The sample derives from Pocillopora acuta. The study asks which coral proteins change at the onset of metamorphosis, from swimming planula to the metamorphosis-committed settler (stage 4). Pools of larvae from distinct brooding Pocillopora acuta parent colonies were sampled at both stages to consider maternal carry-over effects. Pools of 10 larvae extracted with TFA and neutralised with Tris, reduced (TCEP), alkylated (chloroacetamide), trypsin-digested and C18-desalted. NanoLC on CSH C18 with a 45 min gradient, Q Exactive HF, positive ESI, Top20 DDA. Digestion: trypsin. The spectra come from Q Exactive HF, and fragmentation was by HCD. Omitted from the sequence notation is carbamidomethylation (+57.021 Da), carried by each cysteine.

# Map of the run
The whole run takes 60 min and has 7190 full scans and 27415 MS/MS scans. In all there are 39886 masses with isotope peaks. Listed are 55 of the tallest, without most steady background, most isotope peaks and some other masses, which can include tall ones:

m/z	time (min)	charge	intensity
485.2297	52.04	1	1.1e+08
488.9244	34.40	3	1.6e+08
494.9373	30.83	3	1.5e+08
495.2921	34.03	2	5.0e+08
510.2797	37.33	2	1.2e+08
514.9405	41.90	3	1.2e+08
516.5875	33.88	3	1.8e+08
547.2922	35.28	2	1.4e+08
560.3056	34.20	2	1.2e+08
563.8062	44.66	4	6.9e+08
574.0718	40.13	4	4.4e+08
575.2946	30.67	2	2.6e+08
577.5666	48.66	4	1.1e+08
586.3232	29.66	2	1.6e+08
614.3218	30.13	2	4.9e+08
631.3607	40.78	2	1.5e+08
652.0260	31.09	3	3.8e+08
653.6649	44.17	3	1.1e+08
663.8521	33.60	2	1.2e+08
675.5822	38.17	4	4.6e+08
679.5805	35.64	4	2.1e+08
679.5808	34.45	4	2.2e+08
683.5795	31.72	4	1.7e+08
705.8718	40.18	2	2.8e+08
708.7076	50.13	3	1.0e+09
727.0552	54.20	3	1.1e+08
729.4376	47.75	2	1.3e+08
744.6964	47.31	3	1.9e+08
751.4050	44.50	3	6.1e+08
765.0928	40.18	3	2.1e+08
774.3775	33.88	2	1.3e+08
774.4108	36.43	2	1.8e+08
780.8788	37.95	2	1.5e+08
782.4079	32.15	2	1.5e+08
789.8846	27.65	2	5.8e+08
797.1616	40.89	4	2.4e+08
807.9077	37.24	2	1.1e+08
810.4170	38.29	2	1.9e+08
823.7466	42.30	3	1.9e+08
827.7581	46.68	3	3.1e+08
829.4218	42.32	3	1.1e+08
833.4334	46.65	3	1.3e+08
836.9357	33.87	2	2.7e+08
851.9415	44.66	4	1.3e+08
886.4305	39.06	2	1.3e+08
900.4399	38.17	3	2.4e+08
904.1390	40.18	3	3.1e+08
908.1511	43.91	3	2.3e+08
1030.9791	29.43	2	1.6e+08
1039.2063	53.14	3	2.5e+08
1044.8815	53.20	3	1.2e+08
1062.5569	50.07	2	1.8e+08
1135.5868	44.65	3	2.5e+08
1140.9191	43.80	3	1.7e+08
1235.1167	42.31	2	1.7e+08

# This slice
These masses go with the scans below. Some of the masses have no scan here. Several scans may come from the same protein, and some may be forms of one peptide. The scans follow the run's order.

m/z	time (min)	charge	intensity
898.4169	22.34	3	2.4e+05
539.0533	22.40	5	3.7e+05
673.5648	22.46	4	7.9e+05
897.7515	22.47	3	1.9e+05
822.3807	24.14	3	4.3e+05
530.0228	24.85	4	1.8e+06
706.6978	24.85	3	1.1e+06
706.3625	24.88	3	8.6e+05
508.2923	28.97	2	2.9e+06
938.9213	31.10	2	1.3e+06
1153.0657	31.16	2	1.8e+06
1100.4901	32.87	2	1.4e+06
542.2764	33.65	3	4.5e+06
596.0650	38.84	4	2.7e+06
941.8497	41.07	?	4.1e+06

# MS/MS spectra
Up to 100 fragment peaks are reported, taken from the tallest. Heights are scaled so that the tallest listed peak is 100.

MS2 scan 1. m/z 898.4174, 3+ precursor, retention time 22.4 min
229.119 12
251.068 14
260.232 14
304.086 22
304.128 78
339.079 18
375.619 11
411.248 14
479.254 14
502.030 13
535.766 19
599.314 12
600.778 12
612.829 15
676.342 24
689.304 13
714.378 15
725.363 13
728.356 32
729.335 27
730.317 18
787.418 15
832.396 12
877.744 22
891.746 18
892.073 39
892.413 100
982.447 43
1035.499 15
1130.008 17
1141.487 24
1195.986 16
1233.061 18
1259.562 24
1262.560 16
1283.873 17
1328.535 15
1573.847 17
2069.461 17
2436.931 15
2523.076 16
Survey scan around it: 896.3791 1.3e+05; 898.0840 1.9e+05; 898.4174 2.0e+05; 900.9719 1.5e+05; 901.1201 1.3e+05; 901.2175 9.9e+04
Fragment matches: 411.248 [y3 +HVR], 725.363 [y6 +ANE], 1035.499 [y8 +YF], 982.447 [y16(2+)], 599.314 [b5], 728.356 [b6 +E], 535.766 [b9(2+) +ARD], 729.335 [b12(2+) +EEE], 891.746 [prec-H2O(3+)], 892.073 [prec-NH3(3+)], 892.413 [prec-NH3(3+) 13C]
Suggested sequence: AREELEARDEEEQAYFANEHVR at M+2 (confidence 80%) / AREELEARDEEEQ[+0.9840]AYFANEHVR at M+1 (confidence 5%)
Deamidation and a 13C precursor both add about 1 Da.
Protein: Rootletin-like coiled-coil domain-containing protein (pdam_00009995, A0A3M6V0K0, Pocillopora damicornis)

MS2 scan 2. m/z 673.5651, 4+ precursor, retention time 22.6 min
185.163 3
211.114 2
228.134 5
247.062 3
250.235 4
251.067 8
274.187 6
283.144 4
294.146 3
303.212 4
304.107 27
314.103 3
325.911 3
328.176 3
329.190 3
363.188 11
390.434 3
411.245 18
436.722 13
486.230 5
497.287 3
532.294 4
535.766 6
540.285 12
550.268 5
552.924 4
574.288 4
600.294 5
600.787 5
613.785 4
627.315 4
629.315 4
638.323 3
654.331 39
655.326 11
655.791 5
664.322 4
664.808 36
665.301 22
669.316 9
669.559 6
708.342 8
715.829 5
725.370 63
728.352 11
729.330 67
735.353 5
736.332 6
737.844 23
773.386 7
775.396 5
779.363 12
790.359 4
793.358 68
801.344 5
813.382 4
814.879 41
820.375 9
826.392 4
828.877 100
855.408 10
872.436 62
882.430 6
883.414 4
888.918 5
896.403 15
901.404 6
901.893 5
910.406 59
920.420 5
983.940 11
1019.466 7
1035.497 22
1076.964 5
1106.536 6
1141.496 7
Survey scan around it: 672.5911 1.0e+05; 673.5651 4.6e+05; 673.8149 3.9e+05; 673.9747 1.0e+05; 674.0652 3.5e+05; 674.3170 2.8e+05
Fragment matches: 274.187 [y2 +VR], 411.245 [y3 +H], 540.285 [y4 +E], 654.331 [y5 +N], 725.370 [y6 +A], 363.188 [y6(2+)], 872.436 [y7 +F], 436.722 [y7(2+)], 1035.497 [y8 +Y], 1106.536 [y9 +A], 486.230 [b4], 728.352 [b6 +LE], 535.766 [b9(2+) +ARD], 664.808 [b11(2+) +EE], 729.330 [b12(2+) +E], 793.358 [b13(2+) +Q], 828.877 [b14(2+) +A], 552.924 [b14(3+)], 910.406 [b15(2+) +Y], 983.940 [b16(2+) +F], 1019.466 [b17(2+) +A], 708.342 [y6-NH3], 855.408 [y7-NH3], 737.844 [y12-H2O(2+)], 901.404 [b15-H2O(2+)], 901.893 [b15-NH3(2+)], 329.190 [a3], 669.316 [prec-NH3(4+)]
Suggested sequence: AREELEARDEEEQAYFANEHVR (confidence 99%)
Protein: Rootletin-like coiled-coil domain-containing protein (pdam_00009995, A0A3M6V0K0, Pocillopora damicornis)

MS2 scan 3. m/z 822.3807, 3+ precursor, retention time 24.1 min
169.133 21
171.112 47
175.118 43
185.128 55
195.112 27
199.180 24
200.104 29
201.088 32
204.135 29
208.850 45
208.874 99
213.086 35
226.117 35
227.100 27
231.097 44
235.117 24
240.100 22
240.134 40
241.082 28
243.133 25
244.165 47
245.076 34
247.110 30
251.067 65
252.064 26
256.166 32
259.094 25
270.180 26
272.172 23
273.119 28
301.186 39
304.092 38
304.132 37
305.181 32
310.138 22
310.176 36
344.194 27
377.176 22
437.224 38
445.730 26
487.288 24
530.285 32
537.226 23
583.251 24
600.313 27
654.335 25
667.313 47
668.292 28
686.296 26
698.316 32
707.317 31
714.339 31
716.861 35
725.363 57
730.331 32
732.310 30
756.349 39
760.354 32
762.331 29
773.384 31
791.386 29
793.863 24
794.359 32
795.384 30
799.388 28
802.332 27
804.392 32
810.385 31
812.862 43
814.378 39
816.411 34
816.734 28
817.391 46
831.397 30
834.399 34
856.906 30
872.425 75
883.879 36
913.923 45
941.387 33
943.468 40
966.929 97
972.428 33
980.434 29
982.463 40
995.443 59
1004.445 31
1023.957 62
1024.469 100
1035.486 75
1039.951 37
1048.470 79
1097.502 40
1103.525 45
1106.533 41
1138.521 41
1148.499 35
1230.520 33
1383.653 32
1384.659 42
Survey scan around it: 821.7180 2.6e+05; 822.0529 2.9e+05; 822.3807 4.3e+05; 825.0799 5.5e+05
Fragment matches: 175.118 [y1 +R], 654.335 [y5], 725.363 [y6 +A], 872.425 [y7 +F], 1035.486 [y8 +Y], 1106.533 [y9 +A], 982.463 [y16(2+)], 698.316 [y17(3+) +E], 1103.525 [y18(2+) +L], 259.094 [b2 +EE], 972.428 [b8], 1230.520 [b10 +EE], 241.082 [b2-H2O], 231.097 [a2]
Suggested sequence: EELEARDEEEQAYFANEHVR at M+1 (confidence 90%)
Protein: Rootletin-like coiled-coil domain-containing protein (pdam_00009995, A0A3M6V0K0, Pocillopora damicornis)

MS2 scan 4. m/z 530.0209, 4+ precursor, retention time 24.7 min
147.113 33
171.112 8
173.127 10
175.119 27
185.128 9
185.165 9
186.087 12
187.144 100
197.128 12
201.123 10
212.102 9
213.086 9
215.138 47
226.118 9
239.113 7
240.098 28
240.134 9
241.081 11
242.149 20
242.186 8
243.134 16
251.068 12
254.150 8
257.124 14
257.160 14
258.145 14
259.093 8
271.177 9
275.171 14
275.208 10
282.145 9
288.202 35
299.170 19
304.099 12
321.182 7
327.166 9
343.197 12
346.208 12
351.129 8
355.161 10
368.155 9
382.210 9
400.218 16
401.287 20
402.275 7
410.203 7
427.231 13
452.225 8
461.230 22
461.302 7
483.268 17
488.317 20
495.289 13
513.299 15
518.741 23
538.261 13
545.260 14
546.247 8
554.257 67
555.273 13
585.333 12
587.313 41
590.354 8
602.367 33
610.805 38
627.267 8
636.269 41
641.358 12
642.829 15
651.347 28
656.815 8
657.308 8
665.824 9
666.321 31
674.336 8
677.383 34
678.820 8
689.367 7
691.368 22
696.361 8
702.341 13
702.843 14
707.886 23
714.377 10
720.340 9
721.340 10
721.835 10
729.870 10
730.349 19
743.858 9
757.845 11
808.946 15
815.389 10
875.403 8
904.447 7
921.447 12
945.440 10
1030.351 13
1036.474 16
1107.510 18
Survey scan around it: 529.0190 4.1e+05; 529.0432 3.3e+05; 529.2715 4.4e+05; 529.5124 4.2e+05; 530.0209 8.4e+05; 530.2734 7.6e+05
Fragment matches: 147.113 [y1 +K], 275.171 [y2 +Q], 346.208 [y3 +A], 483.268 [y4 +H], 691.368 [y6 +HA], 921.447 [y8 +TE], 461.230 [y8(2+)], 1036.474 [y9 +D], 518.741 [y9(2+)], 1107.510 [y10 +A], 554.257 [y10(2+)], 610.805 [y11(2+) +I], 215.138 [b2 +TI], 343.197 [b3 +Q], 400.218 [b4 +G], 513.299 [b5 +L], 641.358 [b6 +Q], 257.160 [y2-H2O], 258.145 [y2-NH3], 674.336 [y6-NH3], 452.225 [y8-H2O(2+)], 545.260 [y10-H2O(2+)], 665.824 [y12-H2O(2+)], 666.321 [y12-NH3(2+)], 730.349 [y13-NH3(2+)], 197.128 [b2-H2O], 382.210 [b4-H2O], 495.289 [b5-H2O], 187.144 [a2], 171.112 [internal GL], 185.128 [internal IA], 186.087 [internal QG], 242.149 [internal IQ], 257.124 [internal QQ], 299.170 [internal IQG], 368.155 [internal TEH], 427.231 [internal QGLQ]
Suggested sequence: TIQGLQQQIADTEHAHAQK (confidence 90%)
Protein: Rootletin-like coiled-coil domain-containing protein (pdam_00009995, A0A3M6V0K0, Pocillopora damicornis)

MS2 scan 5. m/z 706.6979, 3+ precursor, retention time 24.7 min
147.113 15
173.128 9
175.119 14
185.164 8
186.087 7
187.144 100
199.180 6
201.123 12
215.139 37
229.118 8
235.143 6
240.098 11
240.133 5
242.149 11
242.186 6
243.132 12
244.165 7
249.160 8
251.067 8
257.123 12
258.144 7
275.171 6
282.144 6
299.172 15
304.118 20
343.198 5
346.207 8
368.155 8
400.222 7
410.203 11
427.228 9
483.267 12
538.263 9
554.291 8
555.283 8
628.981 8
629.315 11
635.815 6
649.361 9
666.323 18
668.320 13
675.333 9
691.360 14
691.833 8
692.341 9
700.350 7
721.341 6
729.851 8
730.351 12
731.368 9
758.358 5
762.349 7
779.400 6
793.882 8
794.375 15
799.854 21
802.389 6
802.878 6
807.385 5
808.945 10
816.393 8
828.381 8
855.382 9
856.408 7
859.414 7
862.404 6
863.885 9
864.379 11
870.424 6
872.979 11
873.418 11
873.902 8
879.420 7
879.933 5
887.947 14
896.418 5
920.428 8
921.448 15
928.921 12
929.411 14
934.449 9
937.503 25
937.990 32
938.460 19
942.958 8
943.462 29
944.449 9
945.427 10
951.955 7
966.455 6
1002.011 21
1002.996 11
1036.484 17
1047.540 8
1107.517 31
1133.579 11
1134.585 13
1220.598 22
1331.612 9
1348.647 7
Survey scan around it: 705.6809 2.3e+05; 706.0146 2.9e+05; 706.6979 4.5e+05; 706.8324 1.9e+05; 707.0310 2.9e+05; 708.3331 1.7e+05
Fragment matches: 147.113 [y1 +K], 275.171 [y2 +Q], 346.207 [y3 +A], 483.267 [y4 +H], 691.360 [y6 +HA], 921.448 [y8 +TE], 1036.484 [y9 +D], 1107.517 [y10 +A], 1220.598 [y11 +I], 1348.647 [y12 +Q], 802.878 [y14(2+) +QQ], 887.947 [y16(2+) +GL], 215.139 [b2 +TI], 343.198 [b3 +Q], 400.222 [b4 +G], 258.144 [y2-NH3], 802.389 [y7-H2O], 1331.612 [y12-NH3], 666.323 [y12-NH3(2+)], 729.851 [y13-H2O(2+)], 730.351 [y13-NH3(2+)], 793.882 [y14-H2O(2+)], 794.375 [y14-NH3(2+)], 879.420 [y16-NH3(2+)], 942.958 [y17-H2O(2+)], 943.462 [y17-NH3(2+)], 187.144 [a2], 700.350 [prec-H2O(3+)], 299.172 [internal IQG], 368.155 [internal TEH], 427.228 [internal QGLQ]
Suggested sequence: TIQGLQQQIADTEHAHAQK at M+1 (confidence 99%)
Protein: Rootletin-like coiled-coil domain-containing protein (pdam_00009995, A0A3M6V0K0, Pocillopora damicornis)

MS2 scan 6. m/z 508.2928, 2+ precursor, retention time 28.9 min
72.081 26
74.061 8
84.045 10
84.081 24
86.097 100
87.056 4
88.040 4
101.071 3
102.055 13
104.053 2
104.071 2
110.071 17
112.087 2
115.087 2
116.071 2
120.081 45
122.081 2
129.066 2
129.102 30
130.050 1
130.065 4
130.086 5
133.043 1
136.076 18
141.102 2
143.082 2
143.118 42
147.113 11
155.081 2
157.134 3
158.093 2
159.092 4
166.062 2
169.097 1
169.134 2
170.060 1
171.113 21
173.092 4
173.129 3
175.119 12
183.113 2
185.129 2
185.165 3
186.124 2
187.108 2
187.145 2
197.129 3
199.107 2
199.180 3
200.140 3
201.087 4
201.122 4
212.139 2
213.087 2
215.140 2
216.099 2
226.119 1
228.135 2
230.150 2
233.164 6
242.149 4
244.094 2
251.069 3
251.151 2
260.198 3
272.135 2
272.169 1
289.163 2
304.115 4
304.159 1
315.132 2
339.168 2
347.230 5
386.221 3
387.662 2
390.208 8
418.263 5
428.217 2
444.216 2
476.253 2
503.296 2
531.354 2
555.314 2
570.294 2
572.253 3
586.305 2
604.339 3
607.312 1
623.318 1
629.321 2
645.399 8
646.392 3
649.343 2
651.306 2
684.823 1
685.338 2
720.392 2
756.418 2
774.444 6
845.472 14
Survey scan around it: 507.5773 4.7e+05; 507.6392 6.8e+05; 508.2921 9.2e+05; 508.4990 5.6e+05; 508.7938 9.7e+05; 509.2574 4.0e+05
Fragment matches: 147.113 [y1 +K], 260.198 [y2 +L], 347.230 [y3 +S], 418.263 [y4 +A], 531.354 [y5 +I], 645.399 [y6 +N], 774.444 [y7 +E], 845.472 [y8 +A], 171.113 [b2 +GL], 242.149 [b3 +A], 129.102 [y1-H2O], 130.086 [y1-NH3], 756.418 [y7-H2O], 143.118 [a2], 315.132 [internal AEN], 428.217 [internal LAEN], 84.045 [Imm-E-H2O], 84.081 [Imm-K-NH3], 86.097 [Imm-L/I], 87.056 [Imm-N], 102.055 [Imm-E]
Suggested sequence: GLAENIASLK (confidence 99%)
Protein: Rootletin-like coiled-coil domain-containing protein (pdam_00009995, A0A3M6V0K0, Pocillopora damicornis)

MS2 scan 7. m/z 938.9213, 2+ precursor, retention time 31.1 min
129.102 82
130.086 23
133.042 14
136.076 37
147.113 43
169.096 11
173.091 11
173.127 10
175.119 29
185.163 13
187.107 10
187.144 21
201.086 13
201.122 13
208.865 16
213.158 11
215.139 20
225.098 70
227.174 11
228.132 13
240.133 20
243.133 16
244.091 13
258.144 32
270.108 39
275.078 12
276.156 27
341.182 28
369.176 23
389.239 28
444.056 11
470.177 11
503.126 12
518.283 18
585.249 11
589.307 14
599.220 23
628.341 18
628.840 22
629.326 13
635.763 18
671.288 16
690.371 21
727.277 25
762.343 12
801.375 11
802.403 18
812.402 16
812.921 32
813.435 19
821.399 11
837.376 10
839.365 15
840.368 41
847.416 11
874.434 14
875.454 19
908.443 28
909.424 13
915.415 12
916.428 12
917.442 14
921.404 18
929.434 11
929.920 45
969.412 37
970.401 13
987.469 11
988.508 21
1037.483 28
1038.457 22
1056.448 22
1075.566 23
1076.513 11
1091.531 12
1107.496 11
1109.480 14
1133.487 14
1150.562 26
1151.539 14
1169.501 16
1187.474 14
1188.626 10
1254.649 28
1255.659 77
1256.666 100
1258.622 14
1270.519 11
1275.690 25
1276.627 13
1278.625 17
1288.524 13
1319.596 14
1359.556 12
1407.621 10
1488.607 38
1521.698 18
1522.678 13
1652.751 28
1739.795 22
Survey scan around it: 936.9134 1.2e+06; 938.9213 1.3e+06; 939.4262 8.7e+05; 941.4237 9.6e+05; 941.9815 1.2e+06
Fragment matches: 147.113 [y1 +K], 276.156 [y2 +E], 389.239 [y3 +I], 518.283 [y4 +E], 690.371 [y6 +TA], 821.399 [y7 +M], 908.443 [y8 +S], 1037.483 [y9 +E], 1150.562 [y10 +L], 1278.625 [y11 +Q], 1521.698 [y13 +NE], 1652.751 [y14 +M], 1739.795 [y15 +S], 225.098 [b2 +HS], 470.177 [b4 +MN], 599.220 [b5 +E], 727.277 [b6 +Q], 840.368 [b7 +L], 969.412 [b8 +E], 1056.448 [b9 +S], 1187.474 [b10 +M], 1288.524 [b11 +T], 1359.556 [b12 +A], 1488.607 [b13 +E], 129.102 [y1-H2O], 130.086 [y1-NH3], 258.144 [y2-H2O], 585.249 [b10-H2O(2+)], 1270.519 [b11-H2O], 635.763 [b11-H2O(2+)], 671.288 [b12-H2O(2+)], 929.920 [prec-H2O(2+)]
Suggested sequence: HSMNEQLESMTAEIEK (confidence 99%)
Protein: Rootletin-like coiled-coil domain-containing protein (pdam_00009995, A0A3M6V0K0, Pocillopora damicornis)

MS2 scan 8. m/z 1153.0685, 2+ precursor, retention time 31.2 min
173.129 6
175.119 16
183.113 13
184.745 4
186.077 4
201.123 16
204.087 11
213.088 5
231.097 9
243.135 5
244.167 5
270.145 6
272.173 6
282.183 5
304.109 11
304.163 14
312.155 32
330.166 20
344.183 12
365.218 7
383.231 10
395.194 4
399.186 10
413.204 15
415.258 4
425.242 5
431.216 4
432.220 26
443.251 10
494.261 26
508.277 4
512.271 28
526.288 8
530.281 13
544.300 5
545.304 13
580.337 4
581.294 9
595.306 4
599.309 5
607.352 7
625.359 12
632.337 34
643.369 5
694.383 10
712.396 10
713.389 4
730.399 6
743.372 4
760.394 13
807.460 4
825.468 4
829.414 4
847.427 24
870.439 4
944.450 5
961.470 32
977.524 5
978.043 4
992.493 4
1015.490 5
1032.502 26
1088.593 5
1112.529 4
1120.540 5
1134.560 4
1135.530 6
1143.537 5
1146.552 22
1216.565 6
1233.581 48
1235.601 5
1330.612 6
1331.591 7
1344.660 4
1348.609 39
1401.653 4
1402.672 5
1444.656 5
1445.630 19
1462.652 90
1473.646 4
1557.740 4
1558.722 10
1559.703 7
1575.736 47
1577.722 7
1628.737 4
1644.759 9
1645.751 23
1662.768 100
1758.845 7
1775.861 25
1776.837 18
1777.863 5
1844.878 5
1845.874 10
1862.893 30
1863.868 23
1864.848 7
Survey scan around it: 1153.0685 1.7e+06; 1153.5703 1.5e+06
Fragment matches: 175.119 [y1 +R], 304.163 [y2 +E], 432.220 [y3 +Q], 545.304 [y4 +L], 632.337 [y5 +S], 760.394 [y6 +Q], 847.427 [y7 +S], 961.470 [y8 +N], 1032.502 [y9 +A], 1146.552 [y10 +N], 1233.581 [y11 +S], 1348.609 [y12 +D], 1462.652 [y13 +N], 1575.736 [y14 +L], 1662.768 [y15 +S], 1775.861 [y16 +L], 1862.893 [y17 +S], 201.123 [b2 +VT], 330.166 [b3 +E], 443.251 [b4 +L], 530.281 [b5 +S], 643.369 [b6 +L], 730.399 [b7 +S], 1344.660 [b13], 743.372 [y6-NH3], 829.414 [y7-H2O], 944.450 [y8-NH3], 1015.490 [y9-NH3], 1216.565 [y11-NH3], 1331.591 [y12-NH3], 1445.630 [y13-NH3], 1558.722 [y14-NH3], 1644.759 [y15-H2O], 1645.751 [y15-NH3], 1844.878 [y17-H2O], 1845.874 [y17-NH3], 183.113 [b2-H2O], 312.155 [b3-H2O], 425.242 [b4-H2O], 512.271 [b5-H2O], 625.359 [b6-H2O], 825.468 [b8-H2O], 173.129 [a2], 415.258 [a4], 213.088 [internal TE-H2O], 231.097 [internal TE], 243.135 [internal EL], 344.183 [internal TEL], 431.216 [internal TELS]
Suggested sequence: VTELSLSLNDSNANSQSLQER (confidence 99%)
Protein: Rootletin-like coiled-coil domain-containing protein (pdam_00009995, A0A3M6V0K0, Pocillopora damicornis)

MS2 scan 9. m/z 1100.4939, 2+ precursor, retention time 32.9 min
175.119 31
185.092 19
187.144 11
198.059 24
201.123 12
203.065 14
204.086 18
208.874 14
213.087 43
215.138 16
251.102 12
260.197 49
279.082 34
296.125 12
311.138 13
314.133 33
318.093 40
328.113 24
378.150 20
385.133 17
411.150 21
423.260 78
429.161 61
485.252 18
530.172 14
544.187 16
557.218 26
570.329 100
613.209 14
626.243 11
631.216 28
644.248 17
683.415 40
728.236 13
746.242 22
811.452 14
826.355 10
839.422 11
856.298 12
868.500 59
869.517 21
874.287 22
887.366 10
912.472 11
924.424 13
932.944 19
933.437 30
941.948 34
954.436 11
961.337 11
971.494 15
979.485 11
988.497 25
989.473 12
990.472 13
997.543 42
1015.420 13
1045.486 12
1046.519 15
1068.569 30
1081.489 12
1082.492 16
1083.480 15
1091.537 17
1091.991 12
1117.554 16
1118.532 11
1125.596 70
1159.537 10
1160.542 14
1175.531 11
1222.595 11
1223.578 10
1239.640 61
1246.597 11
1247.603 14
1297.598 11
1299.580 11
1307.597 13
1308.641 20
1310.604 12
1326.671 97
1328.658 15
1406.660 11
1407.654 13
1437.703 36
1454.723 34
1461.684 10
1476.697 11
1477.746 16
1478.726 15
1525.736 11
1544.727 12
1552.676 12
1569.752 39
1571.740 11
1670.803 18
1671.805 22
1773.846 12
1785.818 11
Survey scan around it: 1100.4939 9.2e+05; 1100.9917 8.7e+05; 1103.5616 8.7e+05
Fragment matches: 260.197 [y2 +LK], 423.260 [y3 +Y], 570.329 [y4 +F], 683.415 [y5 +I], 868.500 [y7 +GQ], 997.543 [y8 +E], 1068.569 [y9 +A], 1125.596 [y10 +G], 1239.640 [y11 +N], 1326.671 [y12 +S], 1454.723 [y13 +Q], 1569.752 [y14 +D], 1670.803 [y15 +T], 1785.818 [y16 +D], 941.948 [y17(2+) +P], 203.065 [b2 +SD], 318.093 [b3 +D], 530.172 [b5 +PD], 631.216 [b6 +T], 746.242 [b7 +D], 961.337 [b9 +QS], 1222.595 [y11-NH3], 1308.641 [y12-H2O], 1437.703 [y13-NH3], 932.944 [y17-H2O(2+)], 933.437 [y17-NH3(2+)], 613.209 [b6-H2O], 728.236 [b7-H2O], 856.298 [b8-H2O], 185.092 [internal DP-CO], 213.087 [internal DP], 296.125 [internal PDT-H2O], 311.138 [internal FY], 314.133 [internal PDT], 328.113 [internal DDP], 429.161 [internal DPDT], 557.218 [internal PDTDQ], 644.248 [internal PDTDQS], 1671.805 [y15 13C]
Suggested sequence: SDDPDTDQSNGAEGQIFYLK (confidence 90%)
Protein: 14-3-3 domain-containing protein (pdam_00009441, A0A3M6TGC9, Pocillopora damicornis)

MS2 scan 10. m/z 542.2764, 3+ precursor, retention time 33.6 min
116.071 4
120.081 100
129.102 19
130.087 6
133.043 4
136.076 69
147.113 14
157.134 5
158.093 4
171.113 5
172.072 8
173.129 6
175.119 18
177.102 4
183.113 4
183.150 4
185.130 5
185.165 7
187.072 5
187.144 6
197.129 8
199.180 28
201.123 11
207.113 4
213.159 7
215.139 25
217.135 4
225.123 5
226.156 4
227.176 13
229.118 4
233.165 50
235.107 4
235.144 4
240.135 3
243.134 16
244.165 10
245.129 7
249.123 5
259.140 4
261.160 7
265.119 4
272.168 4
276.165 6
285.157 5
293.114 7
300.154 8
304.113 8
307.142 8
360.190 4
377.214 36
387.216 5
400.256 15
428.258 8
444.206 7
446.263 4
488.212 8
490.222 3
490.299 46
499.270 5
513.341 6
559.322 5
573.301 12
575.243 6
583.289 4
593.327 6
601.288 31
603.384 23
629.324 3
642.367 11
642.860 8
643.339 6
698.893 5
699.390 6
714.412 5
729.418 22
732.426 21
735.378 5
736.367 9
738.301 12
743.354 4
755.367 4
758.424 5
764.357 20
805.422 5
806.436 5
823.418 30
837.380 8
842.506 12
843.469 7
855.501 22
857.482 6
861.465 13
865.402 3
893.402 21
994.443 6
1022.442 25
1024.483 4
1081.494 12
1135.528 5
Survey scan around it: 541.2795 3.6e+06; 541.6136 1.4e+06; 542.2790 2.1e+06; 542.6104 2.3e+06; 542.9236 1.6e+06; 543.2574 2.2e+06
Fragment matches: 175.119 [y1 +R], 276.165 [y2 +T], 377.214 [y3 +T], 490.299 [y4 +L], 603.384 [y5 +L], 732.426 [y6 +E], 861.465 [y7 +E], 488.212 [b4], 601.288 [b5 +I], 764.357 [b6 +Y], 893.402 [b7 +E], 1022.442 [b8 +E], 1135.528 [b9 +L], 158.093 [y1-NH3], 259.140 [y2-NH3], 360.190 [y3-NH3], 714.412 [y6-H2O], 583.289 [b5-H2O], 573.301 [a5], 736.367 [a6], 865.402 [a7], 994.443 [a8], 136.076 [Imm-Y]
Suggested sequence: ERDSIYEELLTTR (confidence 99%)
Protein: Rootletin-like coiled-coil domain-containing protein (pdam_00009995, A0A3M6V0K0, Pocillopora damicornis)

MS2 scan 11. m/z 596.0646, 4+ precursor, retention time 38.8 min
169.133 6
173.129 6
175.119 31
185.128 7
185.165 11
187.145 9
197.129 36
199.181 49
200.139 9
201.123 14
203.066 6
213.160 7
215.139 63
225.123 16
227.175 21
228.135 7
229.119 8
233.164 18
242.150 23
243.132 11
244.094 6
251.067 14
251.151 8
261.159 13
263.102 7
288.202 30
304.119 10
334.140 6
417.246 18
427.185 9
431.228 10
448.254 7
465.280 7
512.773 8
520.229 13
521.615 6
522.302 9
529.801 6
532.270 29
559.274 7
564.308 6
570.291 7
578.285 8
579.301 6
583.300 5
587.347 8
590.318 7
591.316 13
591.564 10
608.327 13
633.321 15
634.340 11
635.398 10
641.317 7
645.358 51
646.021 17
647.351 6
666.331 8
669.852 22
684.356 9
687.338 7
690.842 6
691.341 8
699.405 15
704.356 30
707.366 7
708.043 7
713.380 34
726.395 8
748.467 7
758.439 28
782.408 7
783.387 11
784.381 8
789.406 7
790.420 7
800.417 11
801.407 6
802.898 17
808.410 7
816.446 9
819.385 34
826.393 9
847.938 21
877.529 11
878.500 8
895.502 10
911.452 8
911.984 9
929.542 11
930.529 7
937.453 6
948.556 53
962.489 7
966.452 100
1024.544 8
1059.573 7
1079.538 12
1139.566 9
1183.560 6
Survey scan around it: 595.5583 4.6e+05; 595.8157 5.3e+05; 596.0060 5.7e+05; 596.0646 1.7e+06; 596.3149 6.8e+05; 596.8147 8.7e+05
Fragment matches: 175.119 [y1 +R], 288.202 [y2 +L], 417.246 [y3 +E], 532.270 [y4 +D], 645.358 [y5 +I], 758.439 [y6 +L], 895.502 [y7 +H], 448.254 [y7(2+)], 1024.544 [y8 +E], 512.773 [y8(2+)], 1139.566 [y9 +D], 570.291 [y9(2+)], 634.340 [y10(2+) +K], 669.852 [y11(2+) +A], 726.395 [y12(2+) +L], 790.420 [y13(2+) +Q], 847.938 [y14(2+) +D], 911.984 [y15(2+) +K], 608.327 [y15(3+)], 646.021 [y16(3+) +L], 684.356 [y17(3+) +D], 713.380 [y18(3+) +S], 243.132 [b2 +EI], 801.407 [b7], 579.301 [b15(3+)], 225.123 [b2-H2O], 427.185 [b4-H2O], 783.387 [b7-H2O], 784.381 [b7-NH3], 911.452 [b8-H2O], 802.898 [b14-H2O(2+)], 215.139 [a2], 591.316 [prec-H2O(4+)], 591.564 [prec-NH3(4+)], 173.129 [internal IS-CO], 185.128 [internal LA], 199.181 [internal LI-CO], 200.139 [internal AK], 201.123 [internal IS], 203.066 [internal SD], 227.175 [internal LI], 229.119 [internal DL], 242.150 [internal QL], 244.094 [internal DQ], 251.151 [internal HL]
Suggested sequence: EISDLKDQLAKDEHLIDELR at M+1 (confidence 99%)
Protein: Rootletin-like coiled-coil domain-containing protein (pdam_00009995, A0A3M6V0K0, Pocillopora damicornis)

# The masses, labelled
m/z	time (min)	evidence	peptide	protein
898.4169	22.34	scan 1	AREELEARDEEEQAYFANEHVR at M+2 (uncertain)	Rootletin-like coiled-coil domain-containing protein (A0A3M6V0K0)
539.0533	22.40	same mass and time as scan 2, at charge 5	AREELEARDEEEQAYFANEHVR	Rootletin-like coiled-coil domain-containing protein (A0A3M6V0K0)
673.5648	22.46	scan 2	AREELEARDEEEQAYFANEHVR	Rootletin-like coiled-coil domain-containing protein (A0A3M6V0K0)
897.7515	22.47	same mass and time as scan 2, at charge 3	AREELEARDEEEQAYFANEHVR	Rootletin-like coiled-coil domain-containing protein (A0A3M6V0K0)
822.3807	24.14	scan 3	EELEARDEEEQAYFANEHVR at M+1	Rootletin-like coiled-coil domain-containing protein (A0A3M6V0K0)
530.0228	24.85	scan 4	TIQGLQQQIADTEHAHAQK	Rootletin-like coiled-coil domain-containing protein (A0A3M6V0K0)
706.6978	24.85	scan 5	TIQGLQQQIADTEHAHAQK at M+1	Rootletin-like coiled-coil domain-containing protein (A0A3M6V0K0)
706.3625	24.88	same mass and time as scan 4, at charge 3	TIQGLQQQIADTEHAHAQK	Rootletin-like coiled-coil domain-containing protein (A0A3M6V0K0)
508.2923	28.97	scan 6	GLAENIASLK	Rootletin-like coiled-coil domain-containing protein (A0A3M6V0K0)
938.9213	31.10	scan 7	HSMNEQLESMTAEIEK	Rootletin-like coiled-coil domain-containing protein (A0A3M6V0K0)
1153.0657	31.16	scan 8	VTELSLSLNDSNANSQSLQER	Rootletin-like coiled-coil domain-containing protein (A0A3M6V0K0)
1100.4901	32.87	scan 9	SDDPDTDQSNGAEGQIFYLK	14-3-3 domain-containing protein (A0A3M6TGC9)
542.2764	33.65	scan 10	ERDSIYEELLTTR	Rootletin-like coiled-coil domain-containing protein (A0A3M6V0K0)
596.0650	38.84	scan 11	EISDLKDQLAKDEHLIDELR at M+1	Rootletin-like coiled-coil domain-containing protein (A0A3M6V0K0)
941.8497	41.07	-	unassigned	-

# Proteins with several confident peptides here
- Scans 1, 2, 3, 4, 5, 6, 7, 8, 10 and 11: 8 peptides of Rootletin-like coiled-coil domain-containing protein (pdam_00009995, A0A3M6V0K0, Pocillopora damicornis). These scans cover residues 283-304, 633-648, 862-874, 914-923, 1322-1341, 1757-1777 and 1952-1970 of its 2148 residues.